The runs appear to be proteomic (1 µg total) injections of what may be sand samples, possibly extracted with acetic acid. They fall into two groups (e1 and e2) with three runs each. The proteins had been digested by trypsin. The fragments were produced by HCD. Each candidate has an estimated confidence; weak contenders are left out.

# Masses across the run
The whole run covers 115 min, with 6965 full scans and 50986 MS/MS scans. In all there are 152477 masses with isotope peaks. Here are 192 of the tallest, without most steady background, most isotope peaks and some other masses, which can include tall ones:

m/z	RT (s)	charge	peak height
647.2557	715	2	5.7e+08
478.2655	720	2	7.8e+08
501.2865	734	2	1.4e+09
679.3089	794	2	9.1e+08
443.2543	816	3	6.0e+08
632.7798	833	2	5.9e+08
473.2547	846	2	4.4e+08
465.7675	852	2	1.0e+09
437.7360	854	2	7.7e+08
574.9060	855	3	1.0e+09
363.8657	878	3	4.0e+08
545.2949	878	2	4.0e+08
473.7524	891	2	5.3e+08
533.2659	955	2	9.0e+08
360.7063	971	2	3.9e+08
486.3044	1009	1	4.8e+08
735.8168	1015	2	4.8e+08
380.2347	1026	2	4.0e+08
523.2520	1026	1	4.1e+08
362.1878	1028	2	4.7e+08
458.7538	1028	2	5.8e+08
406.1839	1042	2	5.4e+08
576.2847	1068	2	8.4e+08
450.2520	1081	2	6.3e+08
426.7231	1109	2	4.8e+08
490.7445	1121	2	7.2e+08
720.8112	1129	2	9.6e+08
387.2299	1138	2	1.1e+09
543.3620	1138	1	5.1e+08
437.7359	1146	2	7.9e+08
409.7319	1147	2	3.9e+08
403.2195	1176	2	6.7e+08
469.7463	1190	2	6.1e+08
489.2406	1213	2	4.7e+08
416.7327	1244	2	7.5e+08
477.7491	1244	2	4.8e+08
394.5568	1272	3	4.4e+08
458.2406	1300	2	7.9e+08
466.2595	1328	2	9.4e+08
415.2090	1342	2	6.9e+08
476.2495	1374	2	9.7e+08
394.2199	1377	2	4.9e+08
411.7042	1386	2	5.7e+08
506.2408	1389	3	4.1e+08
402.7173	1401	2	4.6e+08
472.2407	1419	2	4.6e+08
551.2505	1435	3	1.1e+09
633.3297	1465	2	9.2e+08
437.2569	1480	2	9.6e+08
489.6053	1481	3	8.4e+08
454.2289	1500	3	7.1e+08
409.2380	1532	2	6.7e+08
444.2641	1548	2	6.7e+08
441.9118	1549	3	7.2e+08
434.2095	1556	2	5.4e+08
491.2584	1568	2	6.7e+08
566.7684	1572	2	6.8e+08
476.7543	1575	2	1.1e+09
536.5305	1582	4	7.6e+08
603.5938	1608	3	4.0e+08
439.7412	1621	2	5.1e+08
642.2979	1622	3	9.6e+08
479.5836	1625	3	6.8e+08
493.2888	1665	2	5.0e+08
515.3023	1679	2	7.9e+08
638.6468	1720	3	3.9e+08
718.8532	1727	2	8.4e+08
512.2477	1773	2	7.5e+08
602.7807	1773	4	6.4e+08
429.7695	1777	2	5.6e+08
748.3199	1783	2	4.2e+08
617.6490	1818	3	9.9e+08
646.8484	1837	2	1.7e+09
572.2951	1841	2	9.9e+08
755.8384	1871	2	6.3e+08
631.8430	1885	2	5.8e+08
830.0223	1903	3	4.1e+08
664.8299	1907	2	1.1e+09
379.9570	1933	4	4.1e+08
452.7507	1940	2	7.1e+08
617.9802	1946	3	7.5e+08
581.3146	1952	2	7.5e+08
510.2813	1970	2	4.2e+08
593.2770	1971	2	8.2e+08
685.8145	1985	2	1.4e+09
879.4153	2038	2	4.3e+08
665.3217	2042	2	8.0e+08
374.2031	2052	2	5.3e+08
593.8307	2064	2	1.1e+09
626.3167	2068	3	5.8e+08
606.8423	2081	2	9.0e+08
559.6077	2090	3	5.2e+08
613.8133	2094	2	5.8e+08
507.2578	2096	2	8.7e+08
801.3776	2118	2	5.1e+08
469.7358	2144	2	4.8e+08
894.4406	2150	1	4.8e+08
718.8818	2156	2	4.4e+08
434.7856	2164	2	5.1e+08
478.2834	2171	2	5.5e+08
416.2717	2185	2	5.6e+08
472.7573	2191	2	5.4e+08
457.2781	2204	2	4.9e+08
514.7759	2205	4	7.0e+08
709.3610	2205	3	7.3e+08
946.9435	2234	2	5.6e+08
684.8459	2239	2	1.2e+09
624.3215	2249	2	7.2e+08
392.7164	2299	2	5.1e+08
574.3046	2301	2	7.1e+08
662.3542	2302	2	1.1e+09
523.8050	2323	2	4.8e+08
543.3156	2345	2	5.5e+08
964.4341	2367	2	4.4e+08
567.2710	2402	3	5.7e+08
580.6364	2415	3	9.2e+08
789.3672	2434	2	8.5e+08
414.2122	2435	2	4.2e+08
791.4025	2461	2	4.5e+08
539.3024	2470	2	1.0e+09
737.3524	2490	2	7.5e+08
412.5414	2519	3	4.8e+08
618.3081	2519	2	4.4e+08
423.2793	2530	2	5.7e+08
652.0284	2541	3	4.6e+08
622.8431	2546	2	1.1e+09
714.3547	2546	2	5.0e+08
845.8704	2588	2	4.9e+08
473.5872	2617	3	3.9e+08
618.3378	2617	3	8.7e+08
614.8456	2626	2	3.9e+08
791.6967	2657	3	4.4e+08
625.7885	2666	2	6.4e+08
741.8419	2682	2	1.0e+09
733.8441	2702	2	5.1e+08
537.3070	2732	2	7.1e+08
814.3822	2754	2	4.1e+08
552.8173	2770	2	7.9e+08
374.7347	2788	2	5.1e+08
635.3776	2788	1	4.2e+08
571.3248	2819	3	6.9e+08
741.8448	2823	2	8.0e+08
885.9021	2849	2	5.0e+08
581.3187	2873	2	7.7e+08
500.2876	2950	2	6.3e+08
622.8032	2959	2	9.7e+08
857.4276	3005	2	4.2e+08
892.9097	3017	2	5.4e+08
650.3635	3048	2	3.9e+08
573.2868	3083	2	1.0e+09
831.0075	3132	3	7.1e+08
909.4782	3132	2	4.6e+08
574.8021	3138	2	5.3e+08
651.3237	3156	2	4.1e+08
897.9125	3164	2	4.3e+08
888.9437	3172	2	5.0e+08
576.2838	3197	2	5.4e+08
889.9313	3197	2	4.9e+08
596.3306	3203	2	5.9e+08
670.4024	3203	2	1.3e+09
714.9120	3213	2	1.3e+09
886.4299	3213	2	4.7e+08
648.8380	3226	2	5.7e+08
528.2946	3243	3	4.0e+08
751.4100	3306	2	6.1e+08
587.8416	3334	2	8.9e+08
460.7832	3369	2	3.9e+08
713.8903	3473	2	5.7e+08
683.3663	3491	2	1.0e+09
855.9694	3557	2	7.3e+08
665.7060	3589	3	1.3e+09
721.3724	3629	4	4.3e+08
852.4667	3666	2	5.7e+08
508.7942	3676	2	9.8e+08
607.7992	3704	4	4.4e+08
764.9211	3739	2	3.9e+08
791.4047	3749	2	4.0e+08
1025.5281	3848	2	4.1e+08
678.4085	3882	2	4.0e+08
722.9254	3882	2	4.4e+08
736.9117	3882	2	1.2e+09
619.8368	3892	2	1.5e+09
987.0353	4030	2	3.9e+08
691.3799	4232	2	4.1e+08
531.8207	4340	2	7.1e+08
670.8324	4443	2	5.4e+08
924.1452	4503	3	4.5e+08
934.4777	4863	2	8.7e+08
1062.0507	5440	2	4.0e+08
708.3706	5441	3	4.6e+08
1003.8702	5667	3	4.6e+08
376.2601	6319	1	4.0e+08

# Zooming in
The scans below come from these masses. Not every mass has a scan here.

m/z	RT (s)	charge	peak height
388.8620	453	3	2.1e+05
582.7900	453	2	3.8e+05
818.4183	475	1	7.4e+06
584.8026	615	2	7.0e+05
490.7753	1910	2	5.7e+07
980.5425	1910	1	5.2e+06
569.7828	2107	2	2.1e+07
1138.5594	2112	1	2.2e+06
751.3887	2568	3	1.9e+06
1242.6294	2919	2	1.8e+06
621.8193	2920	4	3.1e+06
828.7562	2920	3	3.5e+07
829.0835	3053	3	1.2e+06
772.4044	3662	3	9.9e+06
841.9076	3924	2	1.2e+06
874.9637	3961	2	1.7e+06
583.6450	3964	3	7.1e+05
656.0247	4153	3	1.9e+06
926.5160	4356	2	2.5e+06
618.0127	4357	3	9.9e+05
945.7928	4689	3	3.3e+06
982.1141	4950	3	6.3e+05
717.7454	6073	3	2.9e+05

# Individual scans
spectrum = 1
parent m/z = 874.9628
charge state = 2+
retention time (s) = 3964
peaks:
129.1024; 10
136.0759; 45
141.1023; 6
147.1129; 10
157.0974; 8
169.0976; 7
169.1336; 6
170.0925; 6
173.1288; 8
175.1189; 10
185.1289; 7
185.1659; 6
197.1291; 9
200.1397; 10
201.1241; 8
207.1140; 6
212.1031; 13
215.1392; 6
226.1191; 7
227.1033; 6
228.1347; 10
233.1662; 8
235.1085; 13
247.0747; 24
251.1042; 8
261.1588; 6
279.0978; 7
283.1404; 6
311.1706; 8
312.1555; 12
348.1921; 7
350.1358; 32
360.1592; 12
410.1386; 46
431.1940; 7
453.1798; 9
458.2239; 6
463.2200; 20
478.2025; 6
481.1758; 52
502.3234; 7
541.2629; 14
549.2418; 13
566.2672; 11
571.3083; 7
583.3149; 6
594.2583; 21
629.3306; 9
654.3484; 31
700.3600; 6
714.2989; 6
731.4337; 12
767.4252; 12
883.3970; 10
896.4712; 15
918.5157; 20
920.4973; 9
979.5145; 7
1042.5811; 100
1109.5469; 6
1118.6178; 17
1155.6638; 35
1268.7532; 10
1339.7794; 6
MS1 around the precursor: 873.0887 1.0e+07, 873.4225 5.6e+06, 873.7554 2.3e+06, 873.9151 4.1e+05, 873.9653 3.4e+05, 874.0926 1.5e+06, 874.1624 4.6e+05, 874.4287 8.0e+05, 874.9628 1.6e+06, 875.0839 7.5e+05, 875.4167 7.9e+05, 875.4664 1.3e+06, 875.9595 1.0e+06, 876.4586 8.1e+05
Leading candidate: MDYAILPVDTQLIEK
Probability correct: 99%
Identified fragments:
y1-H2O	129.1024
Y immonium	136.0759
y1	147.1129
internal PV-CO	169.1336
internal AI	185.1289
internal PV	197.1291
internal YA-CO	207.1140
internal YA	235.1085
b2	247.0747
internal DY-CO	251.1042
internal DY	279.0978
internal PVD	312.1555
internal YAI	348.1921
internal DYA	350.1358
b3	410.1386
a4	453.1798
internal DTQL	458.2239
internal DYAI	463.2200
b4	481.1758
y4	502.3234
internal PVDTQ	541.2629
a5	566.2672
b5	594.2583
internal PVDTQL	654.3484
y6	731.4337
y9	1042.5811
y10	1155.6638
y11	1268.7532
y12	1339.7794

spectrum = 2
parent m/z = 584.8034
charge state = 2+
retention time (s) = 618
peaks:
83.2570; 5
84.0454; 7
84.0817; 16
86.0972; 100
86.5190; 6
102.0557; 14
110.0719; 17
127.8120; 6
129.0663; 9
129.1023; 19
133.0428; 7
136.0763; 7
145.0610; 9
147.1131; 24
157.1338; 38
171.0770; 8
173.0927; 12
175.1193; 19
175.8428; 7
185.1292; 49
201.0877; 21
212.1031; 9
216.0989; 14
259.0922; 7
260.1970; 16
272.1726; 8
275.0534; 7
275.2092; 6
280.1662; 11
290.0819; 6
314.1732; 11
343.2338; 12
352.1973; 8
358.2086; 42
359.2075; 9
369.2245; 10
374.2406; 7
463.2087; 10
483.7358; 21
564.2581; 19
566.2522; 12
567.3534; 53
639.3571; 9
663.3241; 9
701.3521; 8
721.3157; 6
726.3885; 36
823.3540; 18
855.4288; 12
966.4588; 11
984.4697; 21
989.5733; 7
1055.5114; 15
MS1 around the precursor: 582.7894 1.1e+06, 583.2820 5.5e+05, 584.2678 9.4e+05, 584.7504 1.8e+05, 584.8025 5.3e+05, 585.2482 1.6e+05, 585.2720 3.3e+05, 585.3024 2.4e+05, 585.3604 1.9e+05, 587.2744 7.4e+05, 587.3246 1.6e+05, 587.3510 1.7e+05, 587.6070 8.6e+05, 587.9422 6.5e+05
Leading candidate: IAEESAGHNLK
Probability correct: 99%
Identified fragments:
E-H2O immonium	84.0454
K-NH3 immonium	84.0817
L/I immonium	86.0972
E immonium	102.0557
H immonium	110.0719
internal AG	129.0663
y1-H2O	129.1023
y1	147.1131
a2	157.1338
internal AE-CO	173.0927
b2	185.1292
internal AE	201.0877
internal SAG	216.0989
internal EE	259.0922
y2	260.1970
b3	314.1732
y3	374.2406
y9-H2O^2	483.7358
y6	639.3571
y7	726.3885
y8	855.4288
y9-H2O	966.4588
y9	984.4697
y10	1055.5114

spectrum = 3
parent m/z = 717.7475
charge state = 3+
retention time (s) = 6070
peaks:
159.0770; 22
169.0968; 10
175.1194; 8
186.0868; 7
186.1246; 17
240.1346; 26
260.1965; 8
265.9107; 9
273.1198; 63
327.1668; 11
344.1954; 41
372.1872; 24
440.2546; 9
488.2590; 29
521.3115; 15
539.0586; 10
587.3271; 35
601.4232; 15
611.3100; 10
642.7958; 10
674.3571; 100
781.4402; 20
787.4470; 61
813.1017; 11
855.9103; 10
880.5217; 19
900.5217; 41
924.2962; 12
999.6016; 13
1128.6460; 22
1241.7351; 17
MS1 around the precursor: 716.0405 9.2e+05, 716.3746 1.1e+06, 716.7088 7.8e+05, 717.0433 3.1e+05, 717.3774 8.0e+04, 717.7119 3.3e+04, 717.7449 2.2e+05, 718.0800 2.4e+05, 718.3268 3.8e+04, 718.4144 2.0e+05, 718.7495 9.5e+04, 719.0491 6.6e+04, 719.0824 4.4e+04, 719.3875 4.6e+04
Leading candidate: SANVPAALSVLEVILSVNAQR
Probability correct: 99%
Identified fragments:
b2	159.0770
internal PA	169.0968
y1	175.1194
internal AN	186.0868
internal PAA	240.1346
b3	273.1198
a4	344.1954
b4	372.1872
internal PAALS	440.2546
y4	488.2590
y5	587.3271
b7	611.3100
y6	674.3571
y7	787.4470
y8	900.5217
y9	999.6016
y10	1128.6460
y11	1241.7351

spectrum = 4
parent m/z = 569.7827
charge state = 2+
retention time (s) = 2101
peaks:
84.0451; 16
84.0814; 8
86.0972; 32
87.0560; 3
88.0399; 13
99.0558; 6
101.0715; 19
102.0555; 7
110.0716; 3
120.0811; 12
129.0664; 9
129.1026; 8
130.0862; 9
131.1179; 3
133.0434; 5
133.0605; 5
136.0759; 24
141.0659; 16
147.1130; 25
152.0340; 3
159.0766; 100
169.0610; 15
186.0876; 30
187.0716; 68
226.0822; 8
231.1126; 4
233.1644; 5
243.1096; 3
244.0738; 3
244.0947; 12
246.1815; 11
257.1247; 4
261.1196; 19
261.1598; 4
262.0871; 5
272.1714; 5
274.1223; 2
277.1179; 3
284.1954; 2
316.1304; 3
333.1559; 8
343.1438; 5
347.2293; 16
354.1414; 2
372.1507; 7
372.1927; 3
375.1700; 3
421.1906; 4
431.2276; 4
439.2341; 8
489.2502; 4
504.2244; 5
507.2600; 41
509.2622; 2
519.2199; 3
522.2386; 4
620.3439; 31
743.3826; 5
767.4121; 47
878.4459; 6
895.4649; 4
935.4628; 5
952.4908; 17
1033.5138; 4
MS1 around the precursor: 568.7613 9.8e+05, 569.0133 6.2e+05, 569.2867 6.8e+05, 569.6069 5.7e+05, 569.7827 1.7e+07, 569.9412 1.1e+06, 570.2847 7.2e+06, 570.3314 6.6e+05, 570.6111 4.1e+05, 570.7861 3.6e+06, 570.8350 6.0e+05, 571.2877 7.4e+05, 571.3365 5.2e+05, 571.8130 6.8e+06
Leading candidate: DAGQFIC[Carbamidomethyl]TVK
Probability correct: 99%
Identified fragments:
Q-NH3 immonium	84.0451
K-NH3 immonium	84.0814
L/I immonium	86.0972
a1	88.0399
Q immonium	101.0715
F immonium	120.0811
internal AG	129.0664
y1-H2O	129.1026
y1-NH3	130.0862
C(cam) immonium	133.0434
y1	147.1130
a2	159.0766
b2-H2O	169.0610
internal GQ	186.0876
b2	187.0716
b3-H2O	226.0822
internal FI-CO	233.1644
internal C[Carbamidomethyl]T-H2O	244.0738
b3	244.0947
y2	246.1815
internal AGQ	257.1247
internal FI	261.1598
internal C[Carbamidomethyl]T	262.0871
internal IC[Carbamidomethyl]	274.1223
internal GQF	333.1559
y3	347.2293
b4-H2O	354.1414
b4	372.1507
internal IC[Carbamidomethyl]T	375.1700
internal FIC[Carbamidomethyl]	421.1906
y7-H2O^2	439.2341
y4-H2O	489.2502
y4	507.2600
b5	519.2199
internal FIC[Carbamidomethyl]T	522.2386
y5	620.3439
y6	767.4121
y7-NH3	878.4459
y7	895.4649
y8-NH3	935.4628
y8	952.4908

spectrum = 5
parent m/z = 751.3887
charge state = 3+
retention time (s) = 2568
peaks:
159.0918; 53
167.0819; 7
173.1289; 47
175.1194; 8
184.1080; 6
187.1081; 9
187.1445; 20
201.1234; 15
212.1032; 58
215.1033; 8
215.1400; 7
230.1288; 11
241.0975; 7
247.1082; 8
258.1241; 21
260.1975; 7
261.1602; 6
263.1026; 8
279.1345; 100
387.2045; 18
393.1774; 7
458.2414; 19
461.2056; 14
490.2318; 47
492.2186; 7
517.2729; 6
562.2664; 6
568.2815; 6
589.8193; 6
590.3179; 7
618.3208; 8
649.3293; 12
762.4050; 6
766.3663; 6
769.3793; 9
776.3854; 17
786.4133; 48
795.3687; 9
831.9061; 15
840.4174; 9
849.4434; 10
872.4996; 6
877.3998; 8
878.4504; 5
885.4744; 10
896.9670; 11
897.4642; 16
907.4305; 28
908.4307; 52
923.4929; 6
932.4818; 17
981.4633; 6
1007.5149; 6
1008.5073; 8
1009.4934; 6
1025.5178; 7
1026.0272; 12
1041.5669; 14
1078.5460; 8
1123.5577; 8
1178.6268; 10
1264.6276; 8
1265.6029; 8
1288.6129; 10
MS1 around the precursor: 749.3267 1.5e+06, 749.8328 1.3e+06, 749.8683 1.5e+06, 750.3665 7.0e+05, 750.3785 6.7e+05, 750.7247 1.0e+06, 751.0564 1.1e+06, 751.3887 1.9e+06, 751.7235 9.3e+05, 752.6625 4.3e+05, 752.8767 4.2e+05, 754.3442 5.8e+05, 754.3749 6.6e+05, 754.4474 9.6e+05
Leading candidate: TVWAIQGC[Carbamidomethyl]GVHGVVPATGNAQK selected as M+2
Probability correct: 99%
Identified fragments:
W immonium	159.0918
a2	173.1289
b2	201.1234
b3	387.2045
b4	458.2414
y5	517.2729
y12^2	589.8193
y12^2 iso1	590.3179
y6	618.3208
y8-NH3	769.3793
y16^2	776.3854
y8	786.4133
y17-NH3^2	831.9061
y17^2	840.4174
y9	885.4744
y18^2	896.9670
y18^2 iso1	897.4642
y19^2	932.4818
y20^2	1025.5178
y20^2 iso1	1026.0272
y11	1041.5669
y12	1178.6268

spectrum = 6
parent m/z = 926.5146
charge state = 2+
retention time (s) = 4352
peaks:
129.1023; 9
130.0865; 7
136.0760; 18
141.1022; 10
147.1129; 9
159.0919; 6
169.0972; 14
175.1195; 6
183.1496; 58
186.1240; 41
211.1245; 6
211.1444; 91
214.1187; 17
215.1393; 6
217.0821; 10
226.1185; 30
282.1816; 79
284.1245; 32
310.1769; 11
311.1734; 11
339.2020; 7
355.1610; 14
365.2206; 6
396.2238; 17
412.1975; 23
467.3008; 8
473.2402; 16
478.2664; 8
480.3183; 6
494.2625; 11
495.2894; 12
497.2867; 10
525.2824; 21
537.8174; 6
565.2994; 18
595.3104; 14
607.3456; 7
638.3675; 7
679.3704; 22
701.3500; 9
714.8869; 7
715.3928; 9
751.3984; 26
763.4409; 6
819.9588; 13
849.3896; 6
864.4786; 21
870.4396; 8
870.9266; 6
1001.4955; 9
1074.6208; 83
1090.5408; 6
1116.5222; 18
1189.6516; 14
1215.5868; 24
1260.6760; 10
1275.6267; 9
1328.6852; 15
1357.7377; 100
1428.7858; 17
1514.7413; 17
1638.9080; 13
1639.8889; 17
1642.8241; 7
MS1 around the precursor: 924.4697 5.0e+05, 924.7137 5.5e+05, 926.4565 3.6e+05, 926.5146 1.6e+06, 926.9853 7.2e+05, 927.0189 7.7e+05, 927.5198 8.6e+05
Leading candidate: NVPLAPADPILGVTEAFK
Probability correct: 99%
Identified fragments:
y1-H2O	129.1023
y1-NH3	130.0865
y1	147.1129
a2	186.1240
b2	214.1187
internal PLA	282.1816
internal PAD	284.1245
b3	311.1734
internal APAD	355.1610
y3	365.2206
a5	467.3008
b5-NH3	478.2664
internal PILGV	480.3183
y4	494.2625
b5	495.2894
y10^2	537.8174
internal PLAPAD	565.2994
y5	595.3104
internal PADPIL	607.3456
y13^2	679.3704
y14^2	714.8869
y14^2 iso1	715.3928
y7	751.3984
y16^2	819.9588
y8	864.4786
y10	1074.6208
y11	1189.6516
y12	1260.6760
y13	1357.7377
y14	1428.7858
y16	1638.9080

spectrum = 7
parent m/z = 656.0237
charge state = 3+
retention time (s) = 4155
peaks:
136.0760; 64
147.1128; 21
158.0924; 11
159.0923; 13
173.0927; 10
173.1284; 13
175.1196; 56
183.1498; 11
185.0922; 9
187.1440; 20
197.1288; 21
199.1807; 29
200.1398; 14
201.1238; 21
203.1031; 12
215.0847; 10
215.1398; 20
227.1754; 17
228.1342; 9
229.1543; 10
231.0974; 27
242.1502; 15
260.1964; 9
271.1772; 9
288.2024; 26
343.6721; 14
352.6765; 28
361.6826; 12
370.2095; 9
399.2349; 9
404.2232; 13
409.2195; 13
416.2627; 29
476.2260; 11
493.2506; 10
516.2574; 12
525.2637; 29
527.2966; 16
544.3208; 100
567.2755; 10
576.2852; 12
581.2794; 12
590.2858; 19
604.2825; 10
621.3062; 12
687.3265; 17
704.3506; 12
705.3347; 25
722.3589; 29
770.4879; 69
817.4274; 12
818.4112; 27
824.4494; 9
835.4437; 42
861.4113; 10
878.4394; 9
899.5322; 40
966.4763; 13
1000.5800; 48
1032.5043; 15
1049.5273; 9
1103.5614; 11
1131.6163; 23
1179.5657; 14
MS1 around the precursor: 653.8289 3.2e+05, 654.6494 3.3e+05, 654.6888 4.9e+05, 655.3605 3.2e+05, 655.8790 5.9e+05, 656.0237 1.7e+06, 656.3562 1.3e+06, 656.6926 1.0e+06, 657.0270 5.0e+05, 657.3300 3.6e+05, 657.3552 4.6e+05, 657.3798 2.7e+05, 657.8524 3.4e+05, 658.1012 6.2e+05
Leading candidate: QLNHQTLMTELLQQLR
Probability correct: 99%
Identified fragments:
y1-NH3	158.0924
y1	175.1196
internal TL-CO	187.1440
internal TL-H2O	197.1288
internal LL-CO	199.1807
internal LN-CO	200.1398
internal TE-CO	203.1031
internal TL	215.1398
internal LL	227.1754
internal LN	228.1342
internal TE	231.0974
b2	242.1502
y2-NH3	271.1772
y2	288.2024
b6-H2O^2	352.6765
b6^2	361.6826
internal LQQ	370.2095
y3-NH3	399.2349
b7-H2O^2	409.2195
y3	416.2627
b4-NH3	476.2260
b4	493.2506
b9-H2O^2	525.2637
y4-NH3	527.2966
y4	544.3208
b5-NH3	604.2825
b5	621.3062
b6-H2O	704.3506
b6-NH3	705.3347
b6	722.3589
y6	770.4879
b7-H2O	817.4274
b7-NH3	818.4112
b7	835.4437
y7	899.5322
b8	966.4763
y8	1000.5800
b9-H2O	1049.5273
y9	1131.6163

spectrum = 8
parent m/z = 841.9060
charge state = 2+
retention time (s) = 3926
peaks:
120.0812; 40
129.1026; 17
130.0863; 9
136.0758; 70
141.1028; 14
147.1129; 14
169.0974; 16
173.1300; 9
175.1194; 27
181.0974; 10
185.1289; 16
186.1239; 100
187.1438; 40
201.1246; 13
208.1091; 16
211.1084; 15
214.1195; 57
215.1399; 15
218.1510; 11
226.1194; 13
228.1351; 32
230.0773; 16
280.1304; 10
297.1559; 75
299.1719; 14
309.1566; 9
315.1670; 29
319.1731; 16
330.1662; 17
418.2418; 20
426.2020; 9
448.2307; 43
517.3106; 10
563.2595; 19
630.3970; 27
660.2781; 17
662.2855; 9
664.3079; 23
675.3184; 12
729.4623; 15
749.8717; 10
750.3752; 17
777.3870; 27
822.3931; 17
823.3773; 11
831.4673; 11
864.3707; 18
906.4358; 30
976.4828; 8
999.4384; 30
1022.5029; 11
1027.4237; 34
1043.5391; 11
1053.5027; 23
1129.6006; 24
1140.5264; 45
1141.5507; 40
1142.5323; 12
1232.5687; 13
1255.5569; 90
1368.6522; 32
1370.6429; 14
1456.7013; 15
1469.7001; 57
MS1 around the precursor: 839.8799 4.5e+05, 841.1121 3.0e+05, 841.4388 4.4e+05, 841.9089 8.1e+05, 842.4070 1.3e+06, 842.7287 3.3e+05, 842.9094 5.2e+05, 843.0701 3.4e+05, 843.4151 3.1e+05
Leading candidate: NVTIDSFELTDSWR
Probability correct: 99%
Identified fragments:
F immonium	120.0812
internal VT-CO	173.1300
y1	175.1194
a2	186.1239
internal TI-CO	187.1438
internal VT	201.1246
b2	214.1195
internal TI	215.1399
b3-H2O	297.1559
b3	315.1670
internal TID	330.1662
y3	448.2307
y4	563.2595
y5	664.3079
b7	777.3870
b8	906.4358
y8	1053.5027
y9	1140.5264
y10	1255.5569
y11	1368.6522
y12	1469.7001

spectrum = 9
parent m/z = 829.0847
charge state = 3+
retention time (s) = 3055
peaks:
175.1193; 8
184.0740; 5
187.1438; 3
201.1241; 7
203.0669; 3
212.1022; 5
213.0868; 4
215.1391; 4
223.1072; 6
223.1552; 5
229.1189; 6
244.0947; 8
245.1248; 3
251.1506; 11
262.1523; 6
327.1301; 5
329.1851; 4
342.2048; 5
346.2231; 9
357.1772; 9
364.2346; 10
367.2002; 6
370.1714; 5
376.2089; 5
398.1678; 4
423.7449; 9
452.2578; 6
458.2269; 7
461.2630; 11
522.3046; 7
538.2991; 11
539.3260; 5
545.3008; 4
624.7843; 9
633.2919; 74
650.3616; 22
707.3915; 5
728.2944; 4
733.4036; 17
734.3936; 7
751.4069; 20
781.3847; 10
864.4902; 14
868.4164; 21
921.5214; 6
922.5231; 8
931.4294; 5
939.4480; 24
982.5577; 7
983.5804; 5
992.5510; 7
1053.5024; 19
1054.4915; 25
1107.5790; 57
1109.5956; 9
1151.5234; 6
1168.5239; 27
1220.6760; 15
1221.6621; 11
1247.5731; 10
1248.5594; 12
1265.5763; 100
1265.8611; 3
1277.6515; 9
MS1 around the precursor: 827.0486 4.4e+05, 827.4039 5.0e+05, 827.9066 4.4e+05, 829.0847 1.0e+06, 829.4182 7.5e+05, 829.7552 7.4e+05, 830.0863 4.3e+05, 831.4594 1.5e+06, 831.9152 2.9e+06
Leading candidate: HLISAQTLGADIPN[Deamidated]NASNEYISR
Probability correct: 55%
Other possibilities: HLISAQTLGADIPNN[Deamidated]ASNEYISR, 45%
The fragments leave the site open.
Identified fragments for the leading candidate:
y1	175.1193
internal TL-CO	187.1438
internal IS	201.1241
internal PN[Deamidated]	213.0868
internal TL	215.1391
a2	223.1552
internal DI	229.1189
internal NE	244.0947
y2-NH3	245.1248
b2	251.1506
y2	262.1523
internal PN[Deamidated]N	327.1301
b3-H2O	346.2231
internal LGAD	357.1772
b3	364.2346
b7-H2O^2	367.2002
b7^2	376.2089
internal PN[Deamidated]NA	398.1678
b8-H2O^2	423.7449
b9-H2O^2	452.2578
b9^2	461.2630
b5	522.3046
y4	538.2991
y11-NH3^2	624.7843
y11^2	633.2919
b6	650.3616
b7-H2O	733.4036
b7	751.4069
y6	781.3847
b8	864.4902
y7	868.4164
b9	921.5214
y8	939.4480
b10	992.5510
y9	1053.5024
b11	1107.5790
y10	1168.5239
y11-H2O	1247.5731
y11-NH3	1248.5594
y11	1265.5763

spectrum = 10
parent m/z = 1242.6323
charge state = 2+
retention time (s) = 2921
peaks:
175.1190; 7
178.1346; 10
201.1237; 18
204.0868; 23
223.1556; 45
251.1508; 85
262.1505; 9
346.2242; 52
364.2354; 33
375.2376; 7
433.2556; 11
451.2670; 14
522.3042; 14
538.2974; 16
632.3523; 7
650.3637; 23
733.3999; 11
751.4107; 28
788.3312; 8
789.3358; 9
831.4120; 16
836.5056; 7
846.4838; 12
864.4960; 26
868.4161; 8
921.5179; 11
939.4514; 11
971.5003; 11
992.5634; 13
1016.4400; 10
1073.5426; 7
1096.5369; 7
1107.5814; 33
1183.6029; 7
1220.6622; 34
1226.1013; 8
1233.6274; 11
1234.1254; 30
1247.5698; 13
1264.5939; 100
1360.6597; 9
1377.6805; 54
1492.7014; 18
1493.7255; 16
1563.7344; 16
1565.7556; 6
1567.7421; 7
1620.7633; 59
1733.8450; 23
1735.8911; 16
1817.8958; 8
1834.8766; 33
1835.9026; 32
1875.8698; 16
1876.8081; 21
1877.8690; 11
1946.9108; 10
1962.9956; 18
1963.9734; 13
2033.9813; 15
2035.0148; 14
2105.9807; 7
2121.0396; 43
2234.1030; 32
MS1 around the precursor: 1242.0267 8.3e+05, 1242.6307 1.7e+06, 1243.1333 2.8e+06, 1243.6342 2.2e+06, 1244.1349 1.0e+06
Leading candidate: HLISAQTLGADIPNNASNEYISR
Probability correct: 99%
Identified fragments:
y1	175.1190
internal IS	201.1237
a2	223.1556
b2	251.1508
y2	262.1505
b3-H2O	346.2242
b3	364.2354
y3	375.2376
b4-H2O	433.2556
b4	451.2670
b5	522.3042
y4	538.2974
b6-H2O	632.3523
b6	650.3637
b7-H2O	733.3999
b7	751.4107
a8	836.5056
b8-H2O	846.4838
b8	864.4960
y7	868.4161
b9	921.5179
y8	939.4514
b10	992.5634
b11	1107.5814
b12	1220.6622
precursor-H2O^2	1233.6274
precursor-NH3^2	1234.1254
y11-NH3	1247.5698
y11	1264.5939
y12-NH3	1360.6597
y12	1377.6805
y13	1492.7014
y14	1563.7344
y15	1620.7633
y16	1733.8450
b18	1817.8958
y17	1834.8766
y19	2033.9813
y20	2121.0396
y21	2234.1030

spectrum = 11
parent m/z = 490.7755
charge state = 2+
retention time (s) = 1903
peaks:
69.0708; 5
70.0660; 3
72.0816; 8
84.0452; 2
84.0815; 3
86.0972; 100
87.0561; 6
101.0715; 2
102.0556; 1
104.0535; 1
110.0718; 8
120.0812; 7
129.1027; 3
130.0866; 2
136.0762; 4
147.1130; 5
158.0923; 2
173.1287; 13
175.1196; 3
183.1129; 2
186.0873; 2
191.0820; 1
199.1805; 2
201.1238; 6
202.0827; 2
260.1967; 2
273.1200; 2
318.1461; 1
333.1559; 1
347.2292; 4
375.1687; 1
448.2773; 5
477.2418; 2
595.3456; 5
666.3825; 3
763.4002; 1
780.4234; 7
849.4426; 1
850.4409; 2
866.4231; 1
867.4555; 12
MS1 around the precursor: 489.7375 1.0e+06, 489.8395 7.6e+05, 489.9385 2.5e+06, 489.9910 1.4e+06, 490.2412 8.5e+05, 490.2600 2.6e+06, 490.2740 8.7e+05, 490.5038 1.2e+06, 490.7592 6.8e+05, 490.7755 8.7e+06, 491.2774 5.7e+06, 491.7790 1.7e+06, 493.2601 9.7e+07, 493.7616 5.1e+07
Leading candidate: ISNAFTSLK
Probability correct: 99%
Identified fragments:
K-NH3 immonium	84.0815
L/I immonium	86.0972
N immonium	87.0561
F immonium	120.0812
y1-H2O	129.1027
y1-NH3	130.0866
y1	147.1130
internal NA-CO	158.0923
a2	173.1287
b2-H2O	183.1129
internal NA	186.0873
b2	201.1238
internal SN	202.0827
y2	260.1967
internal SNA	273.1200
internal NAF	333.1559
y3	347.2292
y4	448.2773
y5	595.3456
y6	666.3825
y7-NH3	763.4002
y7	780.4234
y8-H2O	849.4426
y8	867.4555

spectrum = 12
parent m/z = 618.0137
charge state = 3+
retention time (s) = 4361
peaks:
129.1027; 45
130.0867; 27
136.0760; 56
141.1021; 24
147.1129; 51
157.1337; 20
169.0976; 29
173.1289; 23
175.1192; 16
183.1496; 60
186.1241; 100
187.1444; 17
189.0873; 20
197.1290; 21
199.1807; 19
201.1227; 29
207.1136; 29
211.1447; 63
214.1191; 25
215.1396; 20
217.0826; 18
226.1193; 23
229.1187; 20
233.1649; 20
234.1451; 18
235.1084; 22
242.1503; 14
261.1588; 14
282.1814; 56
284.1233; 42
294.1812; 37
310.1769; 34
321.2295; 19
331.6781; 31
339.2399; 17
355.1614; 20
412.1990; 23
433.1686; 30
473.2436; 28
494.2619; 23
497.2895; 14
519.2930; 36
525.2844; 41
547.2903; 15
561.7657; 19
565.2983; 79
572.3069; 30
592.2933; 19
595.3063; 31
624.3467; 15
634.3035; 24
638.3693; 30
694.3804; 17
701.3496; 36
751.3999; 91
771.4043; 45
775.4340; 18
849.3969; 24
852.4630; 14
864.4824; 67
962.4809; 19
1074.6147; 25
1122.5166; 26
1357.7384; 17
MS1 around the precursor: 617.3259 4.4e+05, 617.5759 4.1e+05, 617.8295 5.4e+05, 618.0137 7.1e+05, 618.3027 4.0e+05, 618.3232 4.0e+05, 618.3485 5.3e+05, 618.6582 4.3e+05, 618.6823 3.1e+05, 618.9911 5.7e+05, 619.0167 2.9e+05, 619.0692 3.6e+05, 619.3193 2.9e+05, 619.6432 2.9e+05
Same neutral mass as scan 6, at another charge and at about the same time. The peaks in common include scan 6's b2, y1, y4, y5, y7, y8, y10 and y13.
Leading candidate: NVPLAPADPILGVTEAFK
Probability correct: 99%
Identified fragments:
y1-H2O	129.1027
y1-NH3	130.0867
y1	147.1129
a2	186.1241
b2	214.1191
internal PLA	282.1814
internal PAD	284.1233
y2	294.1812
internal APAD	355.1614
y4	494.2619
internal PLAPAD	565.2983
y5	595.3063
y6	694.3804
y7	751.3999
y8	864.4824
y10	1074.6147
y13	1357.7384

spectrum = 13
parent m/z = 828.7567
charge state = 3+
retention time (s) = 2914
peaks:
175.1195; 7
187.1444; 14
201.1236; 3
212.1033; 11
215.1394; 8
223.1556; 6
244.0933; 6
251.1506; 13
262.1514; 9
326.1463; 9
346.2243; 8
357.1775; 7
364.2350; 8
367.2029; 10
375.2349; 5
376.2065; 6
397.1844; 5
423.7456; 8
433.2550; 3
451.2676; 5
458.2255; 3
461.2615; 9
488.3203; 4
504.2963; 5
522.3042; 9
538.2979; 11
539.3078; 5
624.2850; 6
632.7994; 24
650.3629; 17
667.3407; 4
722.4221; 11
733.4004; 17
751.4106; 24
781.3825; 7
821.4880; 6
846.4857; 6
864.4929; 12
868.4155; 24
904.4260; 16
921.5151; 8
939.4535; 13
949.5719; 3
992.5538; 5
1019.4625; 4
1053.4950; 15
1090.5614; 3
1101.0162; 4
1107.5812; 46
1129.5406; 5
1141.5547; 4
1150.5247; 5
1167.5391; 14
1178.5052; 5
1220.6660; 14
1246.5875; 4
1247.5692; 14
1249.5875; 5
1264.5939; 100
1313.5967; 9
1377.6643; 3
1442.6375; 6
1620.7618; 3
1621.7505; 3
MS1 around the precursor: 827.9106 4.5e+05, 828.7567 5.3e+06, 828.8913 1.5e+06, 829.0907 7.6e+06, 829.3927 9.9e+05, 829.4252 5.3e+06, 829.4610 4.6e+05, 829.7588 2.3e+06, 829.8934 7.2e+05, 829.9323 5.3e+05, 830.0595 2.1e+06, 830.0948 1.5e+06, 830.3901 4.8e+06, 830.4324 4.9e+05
Same neutral mass as scan 10, in a different charge state and at about the same time. Recurring here: scan 10's y2, y3, y4, y7, y8, y11, y12 and y15.
Leading candidate: HLISAQTLGADIPNNASNEYISR
Probability correct: 99%
Identified fragments:
y1	175.1195
internal TL-CO	187.1444
internal IS	201.1236
internal PN	212.1033
internal TL	215.1394
a2	223.1556
internal NE	244.0933
b2	251.1506
y2	262.1514
internal PNN	326.1463
b3-H2O	346.2243
internal LGAD	357.1775
b3	364.2350
b7-H2O^2	367.2029
y3	375.2349
b7^2	376.2065
internal PNNA	397.1844
b8-H2O^2	423.7456
b4-H2O	433.2550
b4	451.2676
b9^2	461.2615
b5-H2O	504.2963
b5	522.3042
y4	538.2979
y11-NH3^2	624.2850
y11^2	632.7994
b6	650.3629
y5	667.3407
b7-H2O	733.4004
b7	751.4106
y6	781.3825
b8-H2O	846.4857
b8	864.4929
y7	868.4155
b9	921.5151
y8	939.4535
b10	992.5538
y9	1053.4950
b11-NH3	1090.5614
b11	1107.5812
y10	1167.5391
b12	1220.6660
y11-H2O	1246.5875
y11-NH3	1247.5692
y11	1264.5939
y12	1377.6643
y15	1620.7618

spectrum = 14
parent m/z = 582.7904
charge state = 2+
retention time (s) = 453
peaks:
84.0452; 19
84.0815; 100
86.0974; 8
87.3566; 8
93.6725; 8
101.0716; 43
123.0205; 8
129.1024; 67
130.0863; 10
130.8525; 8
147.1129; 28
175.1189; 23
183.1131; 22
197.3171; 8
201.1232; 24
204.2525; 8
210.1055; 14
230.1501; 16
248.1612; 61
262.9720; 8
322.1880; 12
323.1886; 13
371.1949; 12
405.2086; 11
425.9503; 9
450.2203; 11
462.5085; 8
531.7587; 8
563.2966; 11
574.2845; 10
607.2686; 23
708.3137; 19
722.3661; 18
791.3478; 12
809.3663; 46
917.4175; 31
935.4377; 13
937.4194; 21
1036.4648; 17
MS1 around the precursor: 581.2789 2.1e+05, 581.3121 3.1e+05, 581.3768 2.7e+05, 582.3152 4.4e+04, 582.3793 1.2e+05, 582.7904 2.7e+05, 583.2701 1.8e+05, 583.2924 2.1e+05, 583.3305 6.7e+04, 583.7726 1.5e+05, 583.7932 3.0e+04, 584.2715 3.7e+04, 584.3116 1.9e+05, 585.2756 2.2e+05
Leading candidate: KTDQELSDTK
Probability correct: 99%
Identified fragments:
E-H2O immonium	84.0452
K-NH3 immonium	84.0815
L/I immonium	86.0974
Q immonium	101.0716
y1-H2O	129.1024
y1-NH3	130.0863
y1	147.1129
b2	230.1501
y2	248.1612
internal QEL	371.1949
y4	450.2203
y5	563.2966
precursor-NH3^2	574.2845
b8	917.4175
y8	935.4377
y9	1036.4648

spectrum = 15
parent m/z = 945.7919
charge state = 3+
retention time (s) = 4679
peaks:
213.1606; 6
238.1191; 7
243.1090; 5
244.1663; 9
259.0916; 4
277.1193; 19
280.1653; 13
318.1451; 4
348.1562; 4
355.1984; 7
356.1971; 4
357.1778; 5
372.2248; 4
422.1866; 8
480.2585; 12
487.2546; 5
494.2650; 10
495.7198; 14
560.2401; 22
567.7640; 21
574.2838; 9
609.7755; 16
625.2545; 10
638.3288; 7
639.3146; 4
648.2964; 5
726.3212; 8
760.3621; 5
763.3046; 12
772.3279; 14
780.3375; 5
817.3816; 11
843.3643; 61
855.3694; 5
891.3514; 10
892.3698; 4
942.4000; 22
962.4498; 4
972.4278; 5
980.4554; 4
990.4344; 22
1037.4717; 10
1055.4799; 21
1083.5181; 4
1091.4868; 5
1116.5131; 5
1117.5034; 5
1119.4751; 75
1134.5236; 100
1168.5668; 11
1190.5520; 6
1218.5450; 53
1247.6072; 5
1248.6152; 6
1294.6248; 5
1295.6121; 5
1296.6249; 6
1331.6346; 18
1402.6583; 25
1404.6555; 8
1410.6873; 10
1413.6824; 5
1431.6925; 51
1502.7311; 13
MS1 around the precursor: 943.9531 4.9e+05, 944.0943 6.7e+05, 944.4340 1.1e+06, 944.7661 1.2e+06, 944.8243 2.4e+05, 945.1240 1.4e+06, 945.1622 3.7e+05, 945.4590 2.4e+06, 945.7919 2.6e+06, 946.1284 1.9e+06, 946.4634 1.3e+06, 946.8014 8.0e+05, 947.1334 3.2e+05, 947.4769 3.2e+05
Leading candidate: VSNSIHPYANQTINQLLSEMDGFTR
Probability correct: 90%
Identified fragments:
y4	480.2585
b6	638.3288
b12-NH3^2	648.2964
y6	726.3212
y7	855.3694
y8	942.4000
y9-H2O	1037.4717
y9	1055.4799
b10	1083.5181
y10	1168.5668
b12-H2O	1294.6248
b12-NH3	1295.6121
y11	1296.6249
y12	1410.6873

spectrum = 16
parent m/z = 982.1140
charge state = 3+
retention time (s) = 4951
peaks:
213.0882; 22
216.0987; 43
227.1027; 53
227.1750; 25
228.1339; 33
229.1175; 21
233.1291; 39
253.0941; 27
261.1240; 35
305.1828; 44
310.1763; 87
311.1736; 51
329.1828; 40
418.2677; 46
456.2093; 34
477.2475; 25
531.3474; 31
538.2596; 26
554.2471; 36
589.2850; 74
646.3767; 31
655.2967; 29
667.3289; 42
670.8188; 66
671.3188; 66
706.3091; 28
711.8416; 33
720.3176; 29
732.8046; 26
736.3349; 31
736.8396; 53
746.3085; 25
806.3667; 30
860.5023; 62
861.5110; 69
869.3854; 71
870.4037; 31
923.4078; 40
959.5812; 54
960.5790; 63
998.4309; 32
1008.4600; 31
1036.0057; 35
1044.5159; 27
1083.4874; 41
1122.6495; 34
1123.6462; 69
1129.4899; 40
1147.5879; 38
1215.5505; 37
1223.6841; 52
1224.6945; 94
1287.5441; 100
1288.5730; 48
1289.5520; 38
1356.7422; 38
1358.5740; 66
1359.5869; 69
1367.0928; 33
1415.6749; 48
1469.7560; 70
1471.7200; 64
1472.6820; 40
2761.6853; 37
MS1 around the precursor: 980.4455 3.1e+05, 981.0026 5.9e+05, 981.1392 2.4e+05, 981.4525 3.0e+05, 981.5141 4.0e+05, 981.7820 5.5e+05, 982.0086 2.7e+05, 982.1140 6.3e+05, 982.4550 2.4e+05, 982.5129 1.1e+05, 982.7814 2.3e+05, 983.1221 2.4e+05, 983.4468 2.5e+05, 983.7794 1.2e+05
Leading candidate: YPETQVLAWHDMLASAMESDIEDYK selected as M+2
Probability correct: 80%
Other possibilities: YPETQ[Deamidated]VLAWHDMLASAMESDIEDYK selected as M+1, 5%
A deamidated peptide is hard to tell from a heavier isotope of the unmodified one.
Identified fragments for the leading candidate:
a2	233.1291
b2	261.1240
y2	310.1763
internal TQV-H2O	311.1736
internal TQV	329.1828
internal PETQ	456.2093
y4	554.2471
y5	667.3289
b11^2	670.8188
b11^2 iso1	671.3188
b12^2	736.3349
b12^2 iso1	736.8396
y7	869.3854
y8	998.4309
y11	1287.5441
y12	1358.5740
y12 iso1	1359.5869

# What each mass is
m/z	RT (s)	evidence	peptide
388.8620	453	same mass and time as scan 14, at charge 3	KTDQELSDTK
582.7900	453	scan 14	KTDQELSDTK
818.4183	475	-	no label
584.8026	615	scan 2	IAEESAGHNLK
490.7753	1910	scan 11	ISNAFTSLK
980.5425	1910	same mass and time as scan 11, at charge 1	ISNAFTSLK
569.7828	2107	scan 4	DAGQFIC[Carbamidomethyl]TVK
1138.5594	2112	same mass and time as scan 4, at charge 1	DAGQFIC[Carbamidomethyl]TVK
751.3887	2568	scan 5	TVWAIQGC[Carbamidomethyl]GVHGVVPATGNAQK selected as M+2
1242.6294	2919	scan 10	HLISAQTLGADIPNNASNEYISR
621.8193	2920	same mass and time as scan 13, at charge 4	HLISAQTLGADIPNNASNEYISR
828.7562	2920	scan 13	HLISAQTLGADIPNNASNEYISR
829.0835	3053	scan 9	HLISAQTLGADIPN[Deamidated]NASNEYISR (site uncertain)
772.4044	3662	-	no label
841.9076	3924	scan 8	NVTIDSFELTDSWR
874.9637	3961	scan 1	MDYAILPVDTQLIEK
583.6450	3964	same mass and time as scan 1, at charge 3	MDYAILPVDTQLIEK
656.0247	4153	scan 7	QLNHQTLMTELLQQLR
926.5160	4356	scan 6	NVPLAPADPILGVTEAFK
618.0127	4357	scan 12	NVPLAPADPILGVTEAFK
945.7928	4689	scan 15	VSNSIHPYANQTINQLLSEMDGFTR
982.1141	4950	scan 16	YPETQVLAWHDMLASAMESDIEDYK selected as M+2 (uncertain)
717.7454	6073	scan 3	SANVPAALSVLEVILSVNAQR